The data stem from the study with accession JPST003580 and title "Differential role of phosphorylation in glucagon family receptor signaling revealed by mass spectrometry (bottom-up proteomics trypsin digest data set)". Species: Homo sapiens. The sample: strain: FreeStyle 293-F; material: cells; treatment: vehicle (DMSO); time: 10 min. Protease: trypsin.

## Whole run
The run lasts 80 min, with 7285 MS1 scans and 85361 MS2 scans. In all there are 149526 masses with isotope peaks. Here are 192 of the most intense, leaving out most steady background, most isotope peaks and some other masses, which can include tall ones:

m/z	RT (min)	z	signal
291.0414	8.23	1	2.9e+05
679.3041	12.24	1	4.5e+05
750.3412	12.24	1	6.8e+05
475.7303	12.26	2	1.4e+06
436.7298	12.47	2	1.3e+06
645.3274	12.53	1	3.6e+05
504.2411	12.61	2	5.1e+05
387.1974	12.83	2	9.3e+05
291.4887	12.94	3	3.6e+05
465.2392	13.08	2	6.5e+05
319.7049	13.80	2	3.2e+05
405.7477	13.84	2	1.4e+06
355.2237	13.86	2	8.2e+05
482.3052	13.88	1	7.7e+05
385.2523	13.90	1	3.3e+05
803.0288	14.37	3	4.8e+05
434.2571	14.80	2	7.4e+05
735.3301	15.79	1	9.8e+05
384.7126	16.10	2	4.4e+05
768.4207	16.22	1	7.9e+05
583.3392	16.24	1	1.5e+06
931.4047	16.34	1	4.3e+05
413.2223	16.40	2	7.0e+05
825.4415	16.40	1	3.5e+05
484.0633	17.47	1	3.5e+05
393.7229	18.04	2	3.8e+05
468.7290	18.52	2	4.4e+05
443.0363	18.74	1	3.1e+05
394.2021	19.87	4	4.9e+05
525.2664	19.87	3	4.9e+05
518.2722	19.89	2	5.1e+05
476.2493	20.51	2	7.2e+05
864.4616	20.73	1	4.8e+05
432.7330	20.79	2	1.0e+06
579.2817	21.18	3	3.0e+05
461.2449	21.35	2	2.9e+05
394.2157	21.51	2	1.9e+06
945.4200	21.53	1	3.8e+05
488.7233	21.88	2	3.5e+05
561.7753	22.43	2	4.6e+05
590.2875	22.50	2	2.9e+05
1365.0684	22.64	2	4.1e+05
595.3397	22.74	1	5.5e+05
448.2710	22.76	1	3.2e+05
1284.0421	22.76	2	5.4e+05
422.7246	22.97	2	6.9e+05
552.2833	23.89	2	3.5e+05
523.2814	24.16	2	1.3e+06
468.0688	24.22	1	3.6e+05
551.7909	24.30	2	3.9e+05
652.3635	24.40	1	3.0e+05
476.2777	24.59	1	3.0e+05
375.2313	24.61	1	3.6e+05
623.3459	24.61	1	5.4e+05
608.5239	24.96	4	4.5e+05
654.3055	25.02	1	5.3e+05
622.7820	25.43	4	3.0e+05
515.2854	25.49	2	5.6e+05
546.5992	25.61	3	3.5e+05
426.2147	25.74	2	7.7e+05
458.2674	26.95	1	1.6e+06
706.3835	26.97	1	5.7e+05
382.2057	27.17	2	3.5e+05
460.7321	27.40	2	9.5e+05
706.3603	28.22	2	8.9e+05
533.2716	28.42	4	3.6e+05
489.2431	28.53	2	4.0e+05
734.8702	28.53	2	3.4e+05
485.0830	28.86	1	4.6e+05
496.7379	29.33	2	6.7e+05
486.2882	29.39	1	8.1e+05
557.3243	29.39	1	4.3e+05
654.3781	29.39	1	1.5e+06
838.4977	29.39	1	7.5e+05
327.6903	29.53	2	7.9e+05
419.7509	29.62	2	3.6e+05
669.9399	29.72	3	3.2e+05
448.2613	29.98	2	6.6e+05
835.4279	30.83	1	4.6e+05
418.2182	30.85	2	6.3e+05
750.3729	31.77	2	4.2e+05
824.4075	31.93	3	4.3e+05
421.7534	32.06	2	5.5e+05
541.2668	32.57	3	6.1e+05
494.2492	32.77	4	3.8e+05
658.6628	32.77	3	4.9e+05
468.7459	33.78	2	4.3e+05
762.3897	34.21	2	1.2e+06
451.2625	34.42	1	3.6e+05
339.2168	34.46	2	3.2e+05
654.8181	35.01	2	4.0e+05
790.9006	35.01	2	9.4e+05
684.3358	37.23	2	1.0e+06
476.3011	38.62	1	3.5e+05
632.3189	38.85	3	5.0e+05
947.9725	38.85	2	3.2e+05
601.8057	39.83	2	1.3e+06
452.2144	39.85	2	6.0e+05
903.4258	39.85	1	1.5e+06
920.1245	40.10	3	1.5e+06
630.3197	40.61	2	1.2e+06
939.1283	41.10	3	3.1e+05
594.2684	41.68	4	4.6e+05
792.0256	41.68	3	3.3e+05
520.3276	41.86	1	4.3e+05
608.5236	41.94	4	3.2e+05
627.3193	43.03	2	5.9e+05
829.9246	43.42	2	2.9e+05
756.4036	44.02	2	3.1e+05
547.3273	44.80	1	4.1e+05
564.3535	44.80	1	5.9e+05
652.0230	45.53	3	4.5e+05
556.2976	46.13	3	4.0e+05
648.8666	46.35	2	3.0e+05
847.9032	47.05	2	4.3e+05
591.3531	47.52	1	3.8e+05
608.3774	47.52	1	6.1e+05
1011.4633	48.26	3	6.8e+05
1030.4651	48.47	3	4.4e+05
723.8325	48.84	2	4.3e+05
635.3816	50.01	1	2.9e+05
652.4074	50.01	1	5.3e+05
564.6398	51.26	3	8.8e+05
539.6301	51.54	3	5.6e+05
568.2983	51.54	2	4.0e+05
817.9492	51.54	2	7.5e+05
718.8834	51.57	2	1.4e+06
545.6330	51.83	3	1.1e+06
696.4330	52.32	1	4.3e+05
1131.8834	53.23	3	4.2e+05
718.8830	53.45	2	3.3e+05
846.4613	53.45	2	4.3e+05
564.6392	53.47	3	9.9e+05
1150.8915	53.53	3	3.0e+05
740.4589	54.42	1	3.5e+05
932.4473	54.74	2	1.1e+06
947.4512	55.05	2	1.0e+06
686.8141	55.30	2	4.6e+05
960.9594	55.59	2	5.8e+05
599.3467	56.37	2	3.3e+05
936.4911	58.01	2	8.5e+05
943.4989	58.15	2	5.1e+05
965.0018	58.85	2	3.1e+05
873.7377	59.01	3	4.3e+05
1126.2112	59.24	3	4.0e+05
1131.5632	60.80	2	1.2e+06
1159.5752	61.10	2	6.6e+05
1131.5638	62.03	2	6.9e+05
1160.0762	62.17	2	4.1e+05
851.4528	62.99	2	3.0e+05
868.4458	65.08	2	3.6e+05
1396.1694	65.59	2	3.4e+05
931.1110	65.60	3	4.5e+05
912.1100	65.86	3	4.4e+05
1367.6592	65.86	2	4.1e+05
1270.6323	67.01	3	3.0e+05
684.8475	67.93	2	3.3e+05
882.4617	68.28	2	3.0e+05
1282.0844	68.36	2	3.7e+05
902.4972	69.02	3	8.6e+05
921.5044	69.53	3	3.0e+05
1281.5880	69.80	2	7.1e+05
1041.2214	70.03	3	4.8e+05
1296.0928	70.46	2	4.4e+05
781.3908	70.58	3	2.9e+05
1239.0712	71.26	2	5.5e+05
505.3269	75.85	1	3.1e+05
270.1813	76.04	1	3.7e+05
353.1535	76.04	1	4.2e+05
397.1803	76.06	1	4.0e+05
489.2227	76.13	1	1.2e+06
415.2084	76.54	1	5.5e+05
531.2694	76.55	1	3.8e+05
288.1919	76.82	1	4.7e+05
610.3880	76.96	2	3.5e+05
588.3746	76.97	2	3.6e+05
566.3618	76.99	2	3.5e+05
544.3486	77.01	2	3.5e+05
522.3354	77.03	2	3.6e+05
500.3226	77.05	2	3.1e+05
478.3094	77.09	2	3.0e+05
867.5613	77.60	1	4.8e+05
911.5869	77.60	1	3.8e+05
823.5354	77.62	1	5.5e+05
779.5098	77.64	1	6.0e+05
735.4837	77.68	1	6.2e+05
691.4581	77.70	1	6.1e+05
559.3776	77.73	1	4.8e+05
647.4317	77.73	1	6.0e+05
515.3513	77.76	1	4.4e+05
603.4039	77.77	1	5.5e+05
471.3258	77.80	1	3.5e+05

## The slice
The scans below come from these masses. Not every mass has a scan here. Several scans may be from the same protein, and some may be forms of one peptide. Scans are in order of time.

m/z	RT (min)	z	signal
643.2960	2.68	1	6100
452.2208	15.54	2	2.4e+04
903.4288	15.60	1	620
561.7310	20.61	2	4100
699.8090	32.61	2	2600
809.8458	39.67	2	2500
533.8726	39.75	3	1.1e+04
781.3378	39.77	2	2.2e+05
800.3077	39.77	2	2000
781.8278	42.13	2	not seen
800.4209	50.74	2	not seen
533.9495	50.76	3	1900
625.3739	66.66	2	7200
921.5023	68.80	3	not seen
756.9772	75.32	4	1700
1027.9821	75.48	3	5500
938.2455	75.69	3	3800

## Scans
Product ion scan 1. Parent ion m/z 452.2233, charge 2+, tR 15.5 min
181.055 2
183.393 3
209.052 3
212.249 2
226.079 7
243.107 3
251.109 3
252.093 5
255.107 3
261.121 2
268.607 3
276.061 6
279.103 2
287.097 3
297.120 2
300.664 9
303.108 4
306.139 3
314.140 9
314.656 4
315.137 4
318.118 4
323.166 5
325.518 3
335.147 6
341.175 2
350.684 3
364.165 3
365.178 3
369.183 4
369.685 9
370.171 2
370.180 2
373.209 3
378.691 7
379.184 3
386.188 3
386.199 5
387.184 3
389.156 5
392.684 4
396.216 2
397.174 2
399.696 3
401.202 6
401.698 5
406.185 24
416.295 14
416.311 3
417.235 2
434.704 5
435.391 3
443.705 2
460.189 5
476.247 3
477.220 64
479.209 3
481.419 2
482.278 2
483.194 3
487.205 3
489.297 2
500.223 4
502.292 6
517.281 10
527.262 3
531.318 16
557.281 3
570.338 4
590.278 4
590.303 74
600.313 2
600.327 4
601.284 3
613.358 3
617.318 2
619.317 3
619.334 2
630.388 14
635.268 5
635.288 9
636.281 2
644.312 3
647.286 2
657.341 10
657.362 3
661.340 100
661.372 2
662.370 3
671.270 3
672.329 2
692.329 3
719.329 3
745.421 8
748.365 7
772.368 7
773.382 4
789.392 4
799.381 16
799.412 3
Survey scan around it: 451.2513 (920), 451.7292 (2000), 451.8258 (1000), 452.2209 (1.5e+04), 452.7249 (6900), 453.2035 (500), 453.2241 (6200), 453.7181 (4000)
ID: NQALAAC[+57.0215]R (prob. 0.99)
Assignments: 661.340 y6, 590.303 y5, 477.220 y4, 406.185 y3, 314.140 b3, 226.079 b2-NH3, 772.368 y7-NH3, 335.147 y2, 389.156 y3-NH3, 460.189 y4-NH3, 318.118 y2-NH3, 303.108 int(AAC[+57.0215]), 789.392 y7, 243.107 b2, 644.312 y6-NH3, 297.120 b3-NH3, 443.705 precursor-NH3++

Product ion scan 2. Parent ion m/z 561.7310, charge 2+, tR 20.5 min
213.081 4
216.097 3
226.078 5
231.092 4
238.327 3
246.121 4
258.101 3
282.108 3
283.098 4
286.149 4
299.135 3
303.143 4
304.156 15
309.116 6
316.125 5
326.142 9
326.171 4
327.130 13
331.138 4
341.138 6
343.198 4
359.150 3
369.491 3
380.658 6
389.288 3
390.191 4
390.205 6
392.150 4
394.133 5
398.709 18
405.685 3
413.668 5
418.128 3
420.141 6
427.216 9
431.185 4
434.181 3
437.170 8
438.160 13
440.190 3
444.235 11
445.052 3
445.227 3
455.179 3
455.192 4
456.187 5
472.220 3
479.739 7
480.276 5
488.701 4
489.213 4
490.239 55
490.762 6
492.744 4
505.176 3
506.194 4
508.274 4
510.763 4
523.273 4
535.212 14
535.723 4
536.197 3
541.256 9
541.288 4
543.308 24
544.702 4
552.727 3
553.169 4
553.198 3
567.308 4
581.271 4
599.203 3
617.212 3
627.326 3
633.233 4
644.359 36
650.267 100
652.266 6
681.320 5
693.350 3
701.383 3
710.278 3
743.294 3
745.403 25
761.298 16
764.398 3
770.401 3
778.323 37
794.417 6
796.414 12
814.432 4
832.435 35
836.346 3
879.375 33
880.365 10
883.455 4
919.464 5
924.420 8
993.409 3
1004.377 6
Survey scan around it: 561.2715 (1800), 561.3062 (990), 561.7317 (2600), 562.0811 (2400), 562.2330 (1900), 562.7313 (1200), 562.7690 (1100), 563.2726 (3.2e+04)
ID: ENTQC[+57.0215]WER (prob. 0.99)
Assignments: 650.267 y4, 490.239 y3, 778.323 y5, 879.375 y6, 761.298 y5-NH3, 304.156 y2, 327.130 b3-H2O, 380.658 y5-H2O++, 226.078 b2-H2O, 633.233 b5, 455.192 b4-H2O, 488.701 y7-NH3++, 286.149 y2-H2O, 431.185 y6-H2O++, 993.409 y7, 552.727 precursor-H2O++, 472.220 y3-H2O, 216.097 a2, 440.190 y6++

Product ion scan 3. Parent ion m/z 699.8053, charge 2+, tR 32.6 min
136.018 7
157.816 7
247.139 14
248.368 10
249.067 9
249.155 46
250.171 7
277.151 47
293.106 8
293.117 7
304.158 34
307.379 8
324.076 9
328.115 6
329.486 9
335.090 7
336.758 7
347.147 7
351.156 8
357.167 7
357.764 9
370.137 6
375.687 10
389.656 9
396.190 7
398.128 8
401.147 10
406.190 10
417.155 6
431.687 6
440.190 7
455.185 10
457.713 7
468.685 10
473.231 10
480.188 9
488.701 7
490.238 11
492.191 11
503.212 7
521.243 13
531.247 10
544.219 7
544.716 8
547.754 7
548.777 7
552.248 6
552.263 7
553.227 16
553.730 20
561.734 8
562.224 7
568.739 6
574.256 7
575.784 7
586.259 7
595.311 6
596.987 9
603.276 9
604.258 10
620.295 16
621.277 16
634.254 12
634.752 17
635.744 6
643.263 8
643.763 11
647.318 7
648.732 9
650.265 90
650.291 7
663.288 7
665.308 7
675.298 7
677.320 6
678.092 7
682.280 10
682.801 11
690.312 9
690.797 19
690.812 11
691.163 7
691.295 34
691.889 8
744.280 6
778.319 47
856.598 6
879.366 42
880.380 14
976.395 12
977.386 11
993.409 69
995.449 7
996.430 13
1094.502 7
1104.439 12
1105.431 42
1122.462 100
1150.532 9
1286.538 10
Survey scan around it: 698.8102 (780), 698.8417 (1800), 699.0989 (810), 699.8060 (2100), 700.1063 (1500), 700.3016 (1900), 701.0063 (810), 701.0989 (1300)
Compared with scan 2, this peptide measures about 276.15 Da heavier. The peaks in common include scan 2's y2, y3, y4, y5, y6, y6++ and y7.
ID: LYENTQC[+57.0215]WER (prob. 0.99)
Assignments: 1122.462 y8, 650.265 y4, 993.409 y7, 277.151 b2, 778.319 y5, 249.155 a2, 879.366 y6, 1105.431 y8-NH3, 691.295 precursor-NH3++, 304.158 y2, 553.730 y8-NH3++ 13C, 690.797 precursor-H2O++, 634.752 y9-NH3++, 621.277 b5, 553.227 y8-NH3++, 976.395 y7-NH3, 1104.439 y8-H2O, 634.254 y9-H2O++, 643.763 y9++ 13C, 490.238 y3, 406.190 b3, 604.258 b5-NH3, 603.276 b5-H2O, 643.263 y9++, 561.734 y8++, 503.212 b4-NH3, 440.190 y6++, 488.701 y7-NH3++, 431.687 y6-NH3++

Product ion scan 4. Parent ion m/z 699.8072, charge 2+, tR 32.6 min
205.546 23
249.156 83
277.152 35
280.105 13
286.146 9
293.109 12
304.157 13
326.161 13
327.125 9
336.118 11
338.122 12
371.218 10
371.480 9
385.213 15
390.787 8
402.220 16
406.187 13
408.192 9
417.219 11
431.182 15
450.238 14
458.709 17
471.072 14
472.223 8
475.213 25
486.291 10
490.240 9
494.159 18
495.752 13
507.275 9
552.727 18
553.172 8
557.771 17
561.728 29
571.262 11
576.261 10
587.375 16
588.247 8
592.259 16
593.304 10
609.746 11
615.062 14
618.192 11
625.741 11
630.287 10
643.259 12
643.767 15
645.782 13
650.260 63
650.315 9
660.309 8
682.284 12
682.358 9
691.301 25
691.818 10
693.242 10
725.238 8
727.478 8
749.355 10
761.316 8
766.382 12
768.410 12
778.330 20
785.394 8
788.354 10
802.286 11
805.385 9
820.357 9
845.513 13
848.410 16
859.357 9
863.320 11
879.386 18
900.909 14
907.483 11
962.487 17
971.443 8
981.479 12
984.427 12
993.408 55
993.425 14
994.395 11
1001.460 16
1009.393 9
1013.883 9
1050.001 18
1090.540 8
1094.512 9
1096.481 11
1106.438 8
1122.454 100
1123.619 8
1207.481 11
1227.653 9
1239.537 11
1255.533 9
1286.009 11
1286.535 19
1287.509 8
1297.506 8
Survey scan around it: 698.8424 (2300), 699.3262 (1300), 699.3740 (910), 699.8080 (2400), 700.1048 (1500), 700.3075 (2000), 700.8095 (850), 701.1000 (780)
The same precursor as scan 3 and at about the same time. The peaks in common include that scan's y3, y4, y5, y6, y7, y8, y8++ and y9++.
ID: LYENTQC[+57.0215]WER (prob. 0.99)
Assignments: 1122.454 y8, 249.156 a2, 650.260 y4, 277.152 b2, 561.728 y8++, 691.301 precursor-NH3++, 778.330 y5, 552.727 y8-H2O++, 879.386 y6, 431.182 y6-H2O++, 993.425 y7, 304.157 y2, 406.187 b3, 643.259 y9++, 1207.481 b9-NH3, 749.355 b6, 490.240 y3, 286.146 y2-H2O, 472.223 y3-H2O, 761.316 y5-NH3

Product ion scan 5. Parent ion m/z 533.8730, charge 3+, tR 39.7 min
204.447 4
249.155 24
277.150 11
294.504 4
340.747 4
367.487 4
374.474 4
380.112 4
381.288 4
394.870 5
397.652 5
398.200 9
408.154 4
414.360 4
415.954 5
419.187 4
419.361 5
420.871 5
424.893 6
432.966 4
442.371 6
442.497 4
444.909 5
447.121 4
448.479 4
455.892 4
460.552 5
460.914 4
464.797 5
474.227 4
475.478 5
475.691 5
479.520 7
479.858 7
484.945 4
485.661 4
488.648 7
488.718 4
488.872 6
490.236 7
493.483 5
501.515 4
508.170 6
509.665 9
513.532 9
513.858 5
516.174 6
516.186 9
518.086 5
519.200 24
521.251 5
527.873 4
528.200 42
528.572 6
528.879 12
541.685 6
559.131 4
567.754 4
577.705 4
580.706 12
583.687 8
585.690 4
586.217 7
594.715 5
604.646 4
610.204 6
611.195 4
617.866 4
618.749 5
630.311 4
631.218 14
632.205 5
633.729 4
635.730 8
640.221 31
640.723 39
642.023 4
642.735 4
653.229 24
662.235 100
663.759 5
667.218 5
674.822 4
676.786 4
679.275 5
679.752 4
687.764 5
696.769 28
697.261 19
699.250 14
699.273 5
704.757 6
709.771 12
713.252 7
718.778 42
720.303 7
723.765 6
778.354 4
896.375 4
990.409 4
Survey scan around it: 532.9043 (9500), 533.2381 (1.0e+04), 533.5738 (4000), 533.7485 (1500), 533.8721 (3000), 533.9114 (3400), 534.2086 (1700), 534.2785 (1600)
ID: no reliable match

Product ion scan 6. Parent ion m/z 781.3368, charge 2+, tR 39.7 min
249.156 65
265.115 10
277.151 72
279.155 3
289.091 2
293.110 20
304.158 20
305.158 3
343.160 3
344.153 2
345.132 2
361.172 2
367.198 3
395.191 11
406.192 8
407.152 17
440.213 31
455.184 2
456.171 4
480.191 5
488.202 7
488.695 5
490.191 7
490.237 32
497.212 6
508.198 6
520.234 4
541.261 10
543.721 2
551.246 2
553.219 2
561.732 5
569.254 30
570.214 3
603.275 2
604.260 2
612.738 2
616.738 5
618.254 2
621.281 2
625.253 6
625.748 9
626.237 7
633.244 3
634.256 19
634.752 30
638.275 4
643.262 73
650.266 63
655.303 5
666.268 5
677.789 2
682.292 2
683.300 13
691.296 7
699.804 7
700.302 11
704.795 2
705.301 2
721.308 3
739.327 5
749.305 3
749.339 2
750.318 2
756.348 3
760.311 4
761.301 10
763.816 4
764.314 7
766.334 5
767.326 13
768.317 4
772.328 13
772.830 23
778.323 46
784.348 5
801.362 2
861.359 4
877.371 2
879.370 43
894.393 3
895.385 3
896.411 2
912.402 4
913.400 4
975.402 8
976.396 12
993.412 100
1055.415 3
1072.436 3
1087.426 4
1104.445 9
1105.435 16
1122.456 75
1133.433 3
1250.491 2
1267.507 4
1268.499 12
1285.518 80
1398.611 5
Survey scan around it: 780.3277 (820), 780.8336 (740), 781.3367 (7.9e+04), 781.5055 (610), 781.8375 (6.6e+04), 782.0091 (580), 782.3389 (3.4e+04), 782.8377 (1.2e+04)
Relative to scan 4, this peptide measures about 163.06 Da heavier. Shared peaks include scan 4's y3, y4, y5, y6, y7, y8, y8++ and y9++. Shifted by that mass: scan 4's b2 to 440.213 (b3 here), b3 to 569.254 (b4 here), b6 to 912.402 (b7 here).
ID: YLYENTQC[+57.0215]WER (prob. 0.99)
Assignments: 993.412 y7, 1285.518 y9, 1122.456 y8, 643.262 y9++, 277.151 b2, 249.156 a2, 650.266 y4, 778.323 y5, 879.370 y6, 490.237 y3, 440.213 b3, 634.752 y9-NH3++, 569.254 b4, 772.830 precursor-NH3++, 293.110 int(YE), 304.158 y2, 634.256 y9-H2O++, 407.152 int(YEN), 1105.435 y8-NH3, 767.326 b6-NH3, 772.328 precursor-H2O++, 683.300 b5, 976.396 y7-NH3, 1268.499 y9-NH3, 700.302 y10++ 13C, 265.115 int(YE-CO), 541.261 a4, 761.301 y5-NH3, 1104.445 y8-H2O, 406.192 int(LYE), 975.402 y7-H2O, 488.202 y7-H2O++, 699.804 y10++, 691.296 y10-NH3++, 497.212 y7++, 508.198 int(YENT), 561.732 y8++, 1398.611 y10, 655.303 a5, 766.334 b6-H2O, 784.348 b6, 666.268 b5-NH3, 488.695 y7-NH3++, 1267.507 y9-H2O, 520.234 int(LYEN), 861.359 y6-H2O, 760.311 y5-H2O, 913.400 b7 13C, 912.402 b7, 756.348 a6, 894.393 b7-H2O, 1072.436 b8, 895.385 b7-NH3, 1055.415 b8-NH3, 633.244 y4-NH3, 553.219 y8-NH3++, 344.153 int(NTQ), 551.246 b4-H2O

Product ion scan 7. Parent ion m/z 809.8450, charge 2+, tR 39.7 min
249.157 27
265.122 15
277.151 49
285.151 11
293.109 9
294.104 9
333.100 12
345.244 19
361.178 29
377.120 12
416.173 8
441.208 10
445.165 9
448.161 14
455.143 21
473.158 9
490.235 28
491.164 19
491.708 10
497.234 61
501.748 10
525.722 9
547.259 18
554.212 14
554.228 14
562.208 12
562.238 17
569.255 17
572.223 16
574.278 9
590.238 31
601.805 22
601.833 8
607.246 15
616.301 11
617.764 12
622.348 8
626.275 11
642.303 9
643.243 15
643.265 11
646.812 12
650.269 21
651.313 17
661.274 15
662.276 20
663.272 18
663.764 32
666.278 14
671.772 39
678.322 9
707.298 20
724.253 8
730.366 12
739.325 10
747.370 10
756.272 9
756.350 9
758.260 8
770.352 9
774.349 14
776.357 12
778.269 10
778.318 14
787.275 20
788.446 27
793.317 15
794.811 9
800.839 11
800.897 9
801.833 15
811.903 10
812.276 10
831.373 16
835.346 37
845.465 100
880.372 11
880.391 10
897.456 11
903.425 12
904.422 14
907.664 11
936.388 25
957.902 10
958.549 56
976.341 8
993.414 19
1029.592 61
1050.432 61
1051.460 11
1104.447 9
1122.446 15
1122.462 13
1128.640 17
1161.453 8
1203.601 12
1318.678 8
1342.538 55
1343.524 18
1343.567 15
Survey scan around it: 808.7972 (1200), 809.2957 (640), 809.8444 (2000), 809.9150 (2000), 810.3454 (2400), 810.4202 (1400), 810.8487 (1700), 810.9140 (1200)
Relative to scan 6, this peptide measures about 57.02 Da heavier. The peaks in common include scan 6's b2 and b4. Moved by the same mass: scan 6's y2 to 361.178, y3 to 547.259, y4 to 707.298, y5 to 835.346, y6 to 936.388.
ID: YLYENTQC[+57.0215]WE[+57.0215]R (prob. 0.70)
Assignments: 1050.432 y7, 1342.538 y9, 277.151 b2, 671.772 y9++, 835.346 y5, 590.238 y8++, 361.178 y2, 249.157 a2, 936.388 y6, 707.298 y4, 547.259 y3, 663.272 y9-NH3++, 569.255 b4, 666.278 b5-NH3, 800.839 precursor-H2O++, 525.722 y7++, 1161.453 y8-H2O

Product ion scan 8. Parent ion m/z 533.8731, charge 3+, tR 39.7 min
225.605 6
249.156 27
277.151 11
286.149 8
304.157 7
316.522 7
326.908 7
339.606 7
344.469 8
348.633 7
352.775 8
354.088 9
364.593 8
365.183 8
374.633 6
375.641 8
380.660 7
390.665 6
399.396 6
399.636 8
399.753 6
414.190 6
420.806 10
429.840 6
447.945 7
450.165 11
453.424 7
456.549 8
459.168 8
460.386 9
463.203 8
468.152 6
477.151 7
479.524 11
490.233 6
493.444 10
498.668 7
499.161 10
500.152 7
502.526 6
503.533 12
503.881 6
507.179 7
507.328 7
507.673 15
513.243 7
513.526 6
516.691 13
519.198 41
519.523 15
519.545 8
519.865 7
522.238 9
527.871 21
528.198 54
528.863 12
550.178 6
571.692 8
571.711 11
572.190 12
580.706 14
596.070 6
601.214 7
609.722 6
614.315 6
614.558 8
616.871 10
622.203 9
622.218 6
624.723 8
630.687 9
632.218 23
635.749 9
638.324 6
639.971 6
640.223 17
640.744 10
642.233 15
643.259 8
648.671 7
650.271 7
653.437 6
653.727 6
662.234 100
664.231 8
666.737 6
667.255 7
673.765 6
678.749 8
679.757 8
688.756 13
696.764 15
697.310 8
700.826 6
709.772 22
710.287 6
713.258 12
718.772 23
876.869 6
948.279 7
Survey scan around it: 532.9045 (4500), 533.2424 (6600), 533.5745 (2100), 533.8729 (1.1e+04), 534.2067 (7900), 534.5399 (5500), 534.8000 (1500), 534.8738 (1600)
Relative to scan 6, the neutral mass is about 37.94 Da heavier. Recurring here: scan 6's b2, y2, y3 and y4. Shifted by that mass, divided by the ion's charge: scan 6's y8++ to 580.706, y9++ to 662.234, y10++ to 718.772.
ID: YLYENTQC[+57.0215]WER + a calcium ion in place of two protons (+37.947 Da) (site open) (prob. 0.90)
Assignments: 662.234 y9++, 528.198 precursor-NH3+++, 249.156 a2, 718.772 y10++, 709.772 y10-H2O++, 527.871 precursor-H2O+++, 580.706 y8++, 572.190 y8-NH3++, 277.151 b2, 571.692 y8-H2O++, 286.149 y2-H2O, 650.271 y4, 304.157 y2, 380.660 y5-H2O++, 490.233 y3, 653.727 y9-NH3++

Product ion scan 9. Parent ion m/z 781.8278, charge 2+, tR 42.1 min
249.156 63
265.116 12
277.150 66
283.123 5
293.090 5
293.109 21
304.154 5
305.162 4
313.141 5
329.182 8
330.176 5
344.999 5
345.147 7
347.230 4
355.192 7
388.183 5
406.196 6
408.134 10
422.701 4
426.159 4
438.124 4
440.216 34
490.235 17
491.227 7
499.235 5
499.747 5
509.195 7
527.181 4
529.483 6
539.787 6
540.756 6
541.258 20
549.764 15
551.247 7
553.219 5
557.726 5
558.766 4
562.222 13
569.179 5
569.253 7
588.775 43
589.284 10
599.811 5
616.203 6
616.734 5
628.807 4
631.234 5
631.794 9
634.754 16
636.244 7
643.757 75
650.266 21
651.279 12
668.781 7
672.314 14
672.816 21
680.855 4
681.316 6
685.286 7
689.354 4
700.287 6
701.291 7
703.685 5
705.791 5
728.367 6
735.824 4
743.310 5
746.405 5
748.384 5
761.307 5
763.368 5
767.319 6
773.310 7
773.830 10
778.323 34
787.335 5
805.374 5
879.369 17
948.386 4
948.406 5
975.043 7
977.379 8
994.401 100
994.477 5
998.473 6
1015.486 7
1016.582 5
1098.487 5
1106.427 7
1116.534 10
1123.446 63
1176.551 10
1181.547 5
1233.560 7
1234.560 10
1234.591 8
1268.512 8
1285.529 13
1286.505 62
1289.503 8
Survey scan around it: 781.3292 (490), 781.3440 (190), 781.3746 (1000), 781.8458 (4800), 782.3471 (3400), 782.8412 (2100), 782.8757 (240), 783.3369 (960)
Compared with scan 6, the neutral mass is about 0.98 Da heavier. The peaks in common include scan 6's b2, b3, b4, y2, y3, y4, y5 and y6. Moved by the same mass, divided by the ion's charge: scan 6's y7 to 994.401, y8 to 1123.446, y8++ to 562.222, y9 to 1286.505, y9++ to 643.757.
ID: YLYEN[+0.9840]TQC[+57.0215]WER (prob. 0.99)
Assignments: 994.401 y7, 643.757 y9++, 277.150 b2, 249.156 a2, 1123.446 y8, 1286.505 y9, 440.216 b3, 778.323 y5, 650.266 y4, 293.109 int(YE), 541.258 a4, 879.369 y6, 490.235 y3, 634.754 y9-H2O++, 562.222 y8++, 265.116 int(YE-CO), 408.134 int(YEN[+0.9840]), 1268.512 y9-H2O, 977.379 y7-NH3, 1106.427 y8-NH3, 569.253 b4, 551.247 b4-H2O, 773.310 precursor-NH3++, 700.287 y10++, 406.196 int(LYE), 767.319 b6-H2O, 388.183 int(LYE-H2O), 304.154 y2, 761.307 y5-NH3, 553.219 y8-H2O++

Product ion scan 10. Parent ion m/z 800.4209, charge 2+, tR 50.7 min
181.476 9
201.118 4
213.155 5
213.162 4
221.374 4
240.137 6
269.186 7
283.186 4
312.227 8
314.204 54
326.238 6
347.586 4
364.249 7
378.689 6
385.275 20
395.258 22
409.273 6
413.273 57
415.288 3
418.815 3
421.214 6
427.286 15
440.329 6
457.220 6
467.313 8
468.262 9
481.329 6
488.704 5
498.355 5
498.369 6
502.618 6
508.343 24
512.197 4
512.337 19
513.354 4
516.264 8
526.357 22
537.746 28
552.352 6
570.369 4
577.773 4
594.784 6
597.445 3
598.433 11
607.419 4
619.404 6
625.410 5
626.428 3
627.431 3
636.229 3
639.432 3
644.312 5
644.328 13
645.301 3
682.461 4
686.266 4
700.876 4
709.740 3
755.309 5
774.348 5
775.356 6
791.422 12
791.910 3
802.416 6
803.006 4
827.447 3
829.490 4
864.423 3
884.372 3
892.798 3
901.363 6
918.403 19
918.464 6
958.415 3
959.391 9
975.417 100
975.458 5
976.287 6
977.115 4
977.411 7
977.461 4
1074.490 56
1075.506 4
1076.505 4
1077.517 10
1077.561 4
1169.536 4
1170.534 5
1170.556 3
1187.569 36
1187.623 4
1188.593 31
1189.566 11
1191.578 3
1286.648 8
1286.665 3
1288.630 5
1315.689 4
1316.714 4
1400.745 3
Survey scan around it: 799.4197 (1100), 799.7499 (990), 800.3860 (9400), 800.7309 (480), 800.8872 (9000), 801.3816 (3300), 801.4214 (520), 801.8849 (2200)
ID: SLLVLVGGSEEGHFR (prob. 0.99)
Assignments: 975.417 y9, 413.273 b4, 1074.490 y10, 314.204 b3, 1187.569 y11, 537.746 y10++, 508.343 b5-H2O, 526.357 b5, 395.258 b4-H2O, 385.275 a4, 918.403 y8, 791.422 precursor-H2O++, 1286.648 y12, 312.227 int(VLV), 516.264 y4, 901.363 y8-NH3, 774.348 y6, 607.419 b6-H2O, 645.301 y5, 791.910 precursor-NH3++, 1170.556 y11-NH3

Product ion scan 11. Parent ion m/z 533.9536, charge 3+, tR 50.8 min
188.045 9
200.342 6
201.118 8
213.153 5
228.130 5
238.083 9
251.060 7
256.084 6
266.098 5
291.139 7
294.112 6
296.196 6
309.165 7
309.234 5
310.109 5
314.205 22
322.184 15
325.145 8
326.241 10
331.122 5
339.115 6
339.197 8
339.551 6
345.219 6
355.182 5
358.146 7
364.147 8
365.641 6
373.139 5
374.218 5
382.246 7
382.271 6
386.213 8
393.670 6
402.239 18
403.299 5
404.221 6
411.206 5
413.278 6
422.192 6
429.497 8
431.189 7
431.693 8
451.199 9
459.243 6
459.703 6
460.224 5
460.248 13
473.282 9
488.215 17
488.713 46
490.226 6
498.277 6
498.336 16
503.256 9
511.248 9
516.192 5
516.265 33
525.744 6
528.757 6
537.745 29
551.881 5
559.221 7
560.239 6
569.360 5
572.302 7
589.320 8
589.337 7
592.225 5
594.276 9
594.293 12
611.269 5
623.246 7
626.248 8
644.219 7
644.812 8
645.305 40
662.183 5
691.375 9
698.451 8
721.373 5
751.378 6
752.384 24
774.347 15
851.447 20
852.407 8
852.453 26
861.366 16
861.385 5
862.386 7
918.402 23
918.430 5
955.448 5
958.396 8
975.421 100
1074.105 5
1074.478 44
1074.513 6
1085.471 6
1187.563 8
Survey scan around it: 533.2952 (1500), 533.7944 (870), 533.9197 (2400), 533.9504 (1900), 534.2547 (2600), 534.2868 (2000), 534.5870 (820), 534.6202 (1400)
The same neutral mass as scan 10, in a different charge state and at about the same time. The peaks in common include that scan's y4, y5, y6, y8, y9, y10, y10++ and y11.
ID: SLLVLVGGSEEGHFR (prob. 0.99)
Assignments: 975.421 y9, 1074.478 y10, 645.305 y5, 516.265 y4, 537.745 y10++, 918.402 y8, 314.205 b3, 488.215 y9++, 322.184 y2, 774.347 y6, 594.293 y11++, 326.241 int(LLV), 451.199 y8-NH3++, 1187.563 y11, 958.396 y9-NH3, 431.189 y7++, 459.243 y3, 413.278 b4, 459.703 y8++, 296.196 b3-H2O, 422.192 y7-H2O++, 331.122 int(GGSE), 861.385 y7

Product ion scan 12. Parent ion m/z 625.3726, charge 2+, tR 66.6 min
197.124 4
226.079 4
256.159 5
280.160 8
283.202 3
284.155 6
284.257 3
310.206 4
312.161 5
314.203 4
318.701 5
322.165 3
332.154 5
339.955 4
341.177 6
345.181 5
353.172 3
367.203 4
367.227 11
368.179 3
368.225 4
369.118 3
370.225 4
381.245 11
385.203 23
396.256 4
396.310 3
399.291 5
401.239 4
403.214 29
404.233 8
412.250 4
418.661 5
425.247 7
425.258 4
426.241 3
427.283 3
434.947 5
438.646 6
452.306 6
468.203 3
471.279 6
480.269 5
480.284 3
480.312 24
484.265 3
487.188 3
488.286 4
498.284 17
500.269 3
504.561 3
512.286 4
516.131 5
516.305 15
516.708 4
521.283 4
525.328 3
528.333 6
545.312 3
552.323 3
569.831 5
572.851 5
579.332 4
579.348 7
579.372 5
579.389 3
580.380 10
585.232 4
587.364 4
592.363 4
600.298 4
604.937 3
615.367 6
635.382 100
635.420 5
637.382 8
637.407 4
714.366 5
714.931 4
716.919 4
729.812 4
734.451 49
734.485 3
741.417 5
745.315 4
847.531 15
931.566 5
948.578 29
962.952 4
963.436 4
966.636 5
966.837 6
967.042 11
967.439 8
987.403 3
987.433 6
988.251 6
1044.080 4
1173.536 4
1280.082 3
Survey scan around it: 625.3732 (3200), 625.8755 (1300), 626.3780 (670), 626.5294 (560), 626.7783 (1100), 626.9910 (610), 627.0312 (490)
ID: STLTLVPLLGVH (prob. 0.99)
Assignments: 635.382 y6, 734.451 y7, 403.214 b4, 948.578 y9, 480.312 int(PLLGV), 385.203 b4-H2O, 498.284 b5-H2O, 516.305 b5, 847.531 y8, 381.245 int(PLLG), 425.247 y4, 284.155 b3-H2O, 615.367 b6, 572.851 y11-H2O++, 312.161 y3, 314.203 int(TLV)

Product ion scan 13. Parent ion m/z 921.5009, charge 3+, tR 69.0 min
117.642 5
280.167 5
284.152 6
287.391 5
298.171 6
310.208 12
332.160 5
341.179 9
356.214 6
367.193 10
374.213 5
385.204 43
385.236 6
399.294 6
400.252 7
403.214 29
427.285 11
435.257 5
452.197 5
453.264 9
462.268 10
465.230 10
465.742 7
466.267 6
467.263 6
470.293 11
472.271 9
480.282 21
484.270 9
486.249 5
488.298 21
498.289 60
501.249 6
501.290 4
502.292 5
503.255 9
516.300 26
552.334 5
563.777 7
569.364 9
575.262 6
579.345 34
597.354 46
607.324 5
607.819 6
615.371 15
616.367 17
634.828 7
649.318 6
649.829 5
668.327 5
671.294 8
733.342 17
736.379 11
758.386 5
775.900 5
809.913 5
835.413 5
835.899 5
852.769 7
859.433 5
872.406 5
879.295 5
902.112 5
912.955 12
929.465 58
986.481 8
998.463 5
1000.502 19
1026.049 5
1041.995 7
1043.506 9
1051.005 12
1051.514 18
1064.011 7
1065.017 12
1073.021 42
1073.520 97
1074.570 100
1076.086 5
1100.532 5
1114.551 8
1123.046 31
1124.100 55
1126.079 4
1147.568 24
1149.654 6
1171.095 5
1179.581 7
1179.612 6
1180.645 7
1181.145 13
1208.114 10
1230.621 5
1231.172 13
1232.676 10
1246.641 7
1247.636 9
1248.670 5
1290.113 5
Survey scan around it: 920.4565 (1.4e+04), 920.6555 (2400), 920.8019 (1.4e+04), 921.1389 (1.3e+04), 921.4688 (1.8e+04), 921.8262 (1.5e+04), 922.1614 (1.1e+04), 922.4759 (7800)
ID: STLTLVPLLGVH[+57.0215]EVVFAPVTEEQAR (prob. 0.40); alternatively STLTLVPLLGVHE[+57.0215]VVFAPVTEEQAR (prob. 0.35)
These differ only in where the modification sits.
Assignments (first sequence): 1074.570 y19++, 498.289 b5-H2O, 929.465 y8, 1124.100 y20++, 597.354 b6-H2O, 385.204 b4-H2O, 403.214 b4, 516.300 b5, 1147.568 y10, 1000.502 y9, 733.342 y6, 615.371 b6, 1181.145 y21++ 13C, 1231.172 y22++, 310.208 int(LVP), 912.955 y16++, 465.230 y8++, 1247.636 y11 13C, 503.255 y4, 1180.645 y21++, 1246.641 y11, 1026.049 y18++, 374.213 y3

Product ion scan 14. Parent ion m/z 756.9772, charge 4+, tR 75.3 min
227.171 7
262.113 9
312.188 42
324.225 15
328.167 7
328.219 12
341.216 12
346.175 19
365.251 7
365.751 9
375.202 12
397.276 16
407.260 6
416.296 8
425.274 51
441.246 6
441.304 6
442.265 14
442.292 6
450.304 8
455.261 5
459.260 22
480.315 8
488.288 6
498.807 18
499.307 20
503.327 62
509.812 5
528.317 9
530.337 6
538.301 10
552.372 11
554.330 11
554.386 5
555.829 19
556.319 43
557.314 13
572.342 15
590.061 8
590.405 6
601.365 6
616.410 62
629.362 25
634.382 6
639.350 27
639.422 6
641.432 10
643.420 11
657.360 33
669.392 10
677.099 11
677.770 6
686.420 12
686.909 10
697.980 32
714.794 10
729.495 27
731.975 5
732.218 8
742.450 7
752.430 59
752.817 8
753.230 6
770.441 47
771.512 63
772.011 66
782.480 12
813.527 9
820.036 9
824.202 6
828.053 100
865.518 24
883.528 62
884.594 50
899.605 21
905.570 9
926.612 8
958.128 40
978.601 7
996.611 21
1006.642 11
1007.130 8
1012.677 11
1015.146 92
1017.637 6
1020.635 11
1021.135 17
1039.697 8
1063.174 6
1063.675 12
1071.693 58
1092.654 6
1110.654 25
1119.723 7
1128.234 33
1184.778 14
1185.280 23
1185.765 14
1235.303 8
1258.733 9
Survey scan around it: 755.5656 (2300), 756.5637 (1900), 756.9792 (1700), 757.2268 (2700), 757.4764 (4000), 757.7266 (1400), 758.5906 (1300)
ID: TPILMTILINFLIFIRILGILLSKLR (prob. 0.95)
Assignments: 828.053 y14++, 1015.146 y17++, 772.011 y13++ 13C, 771.512 y13++, 616.410 y5, 503.327 y4, 883.528 b8, 752.430 b7-H2O, 1071.693 y18++, 425.274 b4, 884.594 y15++, 770.441 b7, 556.319 b5, 312.188 b3, 958.128 y16++, 657.360 b6, 1128.234 y19++, 697.980 y12++, 639.350 b6-H2O, 729.495 y6, 629.362 a6, 1110.654 b10, 865.518 b8-H2O, 1185.280 y20++ 13C, 459.260 int(ILMT), 899.605 y8, 996.611 b9, 346.175 int(LMT), 397.276 a4, 324.225 int(PIL), 1184.778 y20++, 375.202 int(INF), 1063.675 y18-NH3++ 13C, 341.216 int(LIN), 328.219 int(TIL), 677.099 y17+++, 1012.677 y9, 552.372 y14+++, 1006.642 y17-NH3++, 538.301 b5-H2O, 641.432 y11++, 714.794 y18+++, 669.392 int(PILMTI), 528.317 a5, 450.304 y8++, 1235.303 y21++, 416.296 y3, 590.061 y15+++, 978.601 b9-H2O, 328.167 int(LMT-H2O), 742.450 a7, 365.251 y6++, 1119.723 y19-NH3++, 407.260 b4-H2O, 1092.654 b10-H2O, 488.288 int(LINF), 1063.174 y18-NH3++, 441.304 int(TILI), 554.386 y10-H2O++

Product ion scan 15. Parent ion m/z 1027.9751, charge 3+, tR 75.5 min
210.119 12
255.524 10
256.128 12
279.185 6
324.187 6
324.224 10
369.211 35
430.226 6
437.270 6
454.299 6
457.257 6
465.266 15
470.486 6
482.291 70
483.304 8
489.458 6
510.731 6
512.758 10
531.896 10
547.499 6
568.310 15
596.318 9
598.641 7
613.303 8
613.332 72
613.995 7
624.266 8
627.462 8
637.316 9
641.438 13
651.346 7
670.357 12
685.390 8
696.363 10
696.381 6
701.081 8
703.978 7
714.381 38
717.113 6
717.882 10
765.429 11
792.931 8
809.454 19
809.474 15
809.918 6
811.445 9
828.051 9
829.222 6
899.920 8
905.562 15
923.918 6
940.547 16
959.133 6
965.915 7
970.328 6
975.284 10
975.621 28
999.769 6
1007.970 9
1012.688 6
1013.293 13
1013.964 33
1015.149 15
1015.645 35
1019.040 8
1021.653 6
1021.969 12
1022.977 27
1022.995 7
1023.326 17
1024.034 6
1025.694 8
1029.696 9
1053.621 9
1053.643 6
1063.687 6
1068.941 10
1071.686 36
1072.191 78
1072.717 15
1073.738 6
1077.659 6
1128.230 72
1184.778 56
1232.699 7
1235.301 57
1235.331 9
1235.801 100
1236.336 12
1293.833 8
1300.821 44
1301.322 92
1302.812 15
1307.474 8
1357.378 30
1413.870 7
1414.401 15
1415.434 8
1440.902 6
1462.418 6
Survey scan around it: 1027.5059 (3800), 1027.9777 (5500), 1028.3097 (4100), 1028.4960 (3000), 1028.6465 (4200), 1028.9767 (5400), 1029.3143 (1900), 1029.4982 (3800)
ID: [+57.0215]-TPILMTILINFLIFIRILGILLSKLR (prob. 0.40)
Assignments: 1235.801 y21++ 13C, 1301.322 y22++ 13C, 1072.191 y18++ 13C, 1128.230 y19++, 613.332 b5, 482.291 b4, 1235.301 y21++, 1184.778 y20++, 1300.821 y22++, 714.381 b6, 1071.686 y18++, 369.211 b3, 1015.645 y17++ 13C, 1357.378 y23++, 975.621 y25+++ 13C, 809.454 b7-H2O, 940.547 b8, 1015.149 y17++, 641.438 y11++, 1021.969 precursor-H2O+++, 256.128 b2, 324.224 int(PIL), 975.284 y25+++, 828.051 y14++, 696.381 b6-H2O, 454.299 a4, 1053.643 b9, 1012.688 y9, 1462.418 y25++

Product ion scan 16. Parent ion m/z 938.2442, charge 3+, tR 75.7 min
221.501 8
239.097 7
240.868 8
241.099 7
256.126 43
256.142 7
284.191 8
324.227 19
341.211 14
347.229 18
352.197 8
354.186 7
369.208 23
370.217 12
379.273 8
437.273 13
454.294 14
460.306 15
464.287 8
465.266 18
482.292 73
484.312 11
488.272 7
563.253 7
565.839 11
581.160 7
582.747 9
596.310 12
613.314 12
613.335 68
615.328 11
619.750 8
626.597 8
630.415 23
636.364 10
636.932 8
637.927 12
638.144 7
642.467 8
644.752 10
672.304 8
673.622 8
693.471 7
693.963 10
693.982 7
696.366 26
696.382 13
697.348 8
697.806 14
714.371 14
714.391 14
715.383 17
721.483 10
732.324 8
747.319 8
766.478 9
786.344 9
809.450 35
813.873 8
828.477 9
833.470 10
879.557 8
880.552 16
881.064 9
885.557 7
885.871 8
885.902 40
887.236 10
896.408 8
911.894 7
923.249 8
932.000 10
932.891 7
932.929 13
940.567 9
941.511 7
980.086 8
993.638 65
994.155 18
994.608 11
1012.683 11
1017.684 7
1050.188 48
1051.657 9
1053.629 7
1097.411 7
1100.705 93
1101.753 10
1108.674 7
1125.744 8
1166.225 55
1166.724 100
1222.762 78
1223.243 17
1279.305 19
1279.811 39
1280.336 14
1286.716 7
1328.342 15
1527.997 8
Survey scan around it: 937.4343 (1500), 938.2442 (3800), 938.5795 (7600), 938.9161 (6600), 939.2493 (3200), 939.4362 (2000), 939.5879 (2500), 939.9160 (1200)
ID: [+57.0215]-TPILMTILINFLIFIRILGILLSK (prob. 0.40)
Assignments: 1166.724 y20++ 13C, 1100.705 y19++, 1222.762 y21++, 482.292 b4, 613.335 b5, 993.638 y17++, 1166.225 y20++, 1050.188 y18++, 256.126 b2, 1279.811 y22++ 13C, 809.450 b7-H2O, 630.415 y6, 369.208 b3, 1279.305 y22++, 324.227 int(PIL), 347.229 y3, 880.552 y15++, 460.306 y4, 341.211 a3, 714.391 b6, 696.382 b6-H2O, 1012.683 y9, 940.567 b8, 636.932 y11++, 464.287 b4-H2O, 1125.744 y10, 885.557 y23+++, 1053.629 b9, 693.471 y12++

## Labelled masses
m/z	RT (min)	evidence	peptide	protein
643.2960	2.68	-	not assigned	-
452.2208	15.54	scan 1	NQALAAC[+57.0215]R	GIPR
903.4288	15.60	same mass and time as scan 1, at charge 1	NQALAAC[+57.0215]R	GIPR
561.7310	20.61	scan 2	ENTQC[+57.0215]WER	GIPR
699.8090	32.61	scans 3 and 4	LYENTQC[+57.0215]WER	GIPR
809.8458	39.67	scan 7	YLYENTQC[+57.0215]WE[+57.0215]R (uncertain)	GIPR, if the peptide is right
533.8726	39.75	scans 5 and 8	YLYENTQC[+57.0215]WER plus a calcium ion in place of two protons (+37.947 Da), site not determined	GIPR
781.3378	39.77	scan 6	YLYENTQC[+57.0215]WER	GIPR
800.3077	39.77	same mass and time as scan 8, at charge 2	YLYENTQC[+57.0215]WER plus a calcium ion in place of two protons (+37.947 Da), site not determined	GIPR
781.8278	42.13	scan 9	YLYEN[+0.9840]TQC[+57.0215]WER	GIPR
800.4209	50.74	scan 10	SLLVLVGGSEEGHFR	GIPR
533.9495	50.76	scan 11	SLLVLVGGSEEGHFR	GIPR
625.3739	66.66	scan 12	STLTLVPLLGVH	GIPR
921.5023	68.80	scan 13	STLTLVPLLGVH[+57.0215]EVVFAPVTEEQAR (only a guess)	GIPR, if the peptide is right
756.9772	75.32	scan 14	TPILMTILINFLIFIRILGILLSKLR	GIPR
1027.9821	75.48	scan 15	[+57.0215]-TPILMTILINFLIFIRILGILLSKLR (only a guess)	GIPR, if the peptide is right
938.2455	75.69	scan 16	[+57.0215]-TPILMTILINFLIFIRILGILLSK (only a guess)	GIPR, if the peptide is right

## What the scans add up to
- Scans 1, 2, 3, 4, 6, 8, 9, 10, 11, 12 and 14: 7 peptides of Gastric inhibitory polypeptide receptor (GIPR, P48546). These scans cover residues 210-217, 243-257, 279-289, 301-326 and 342-353 of its 466 residues. Scans 7, 13, 15 and 16 may belong here too.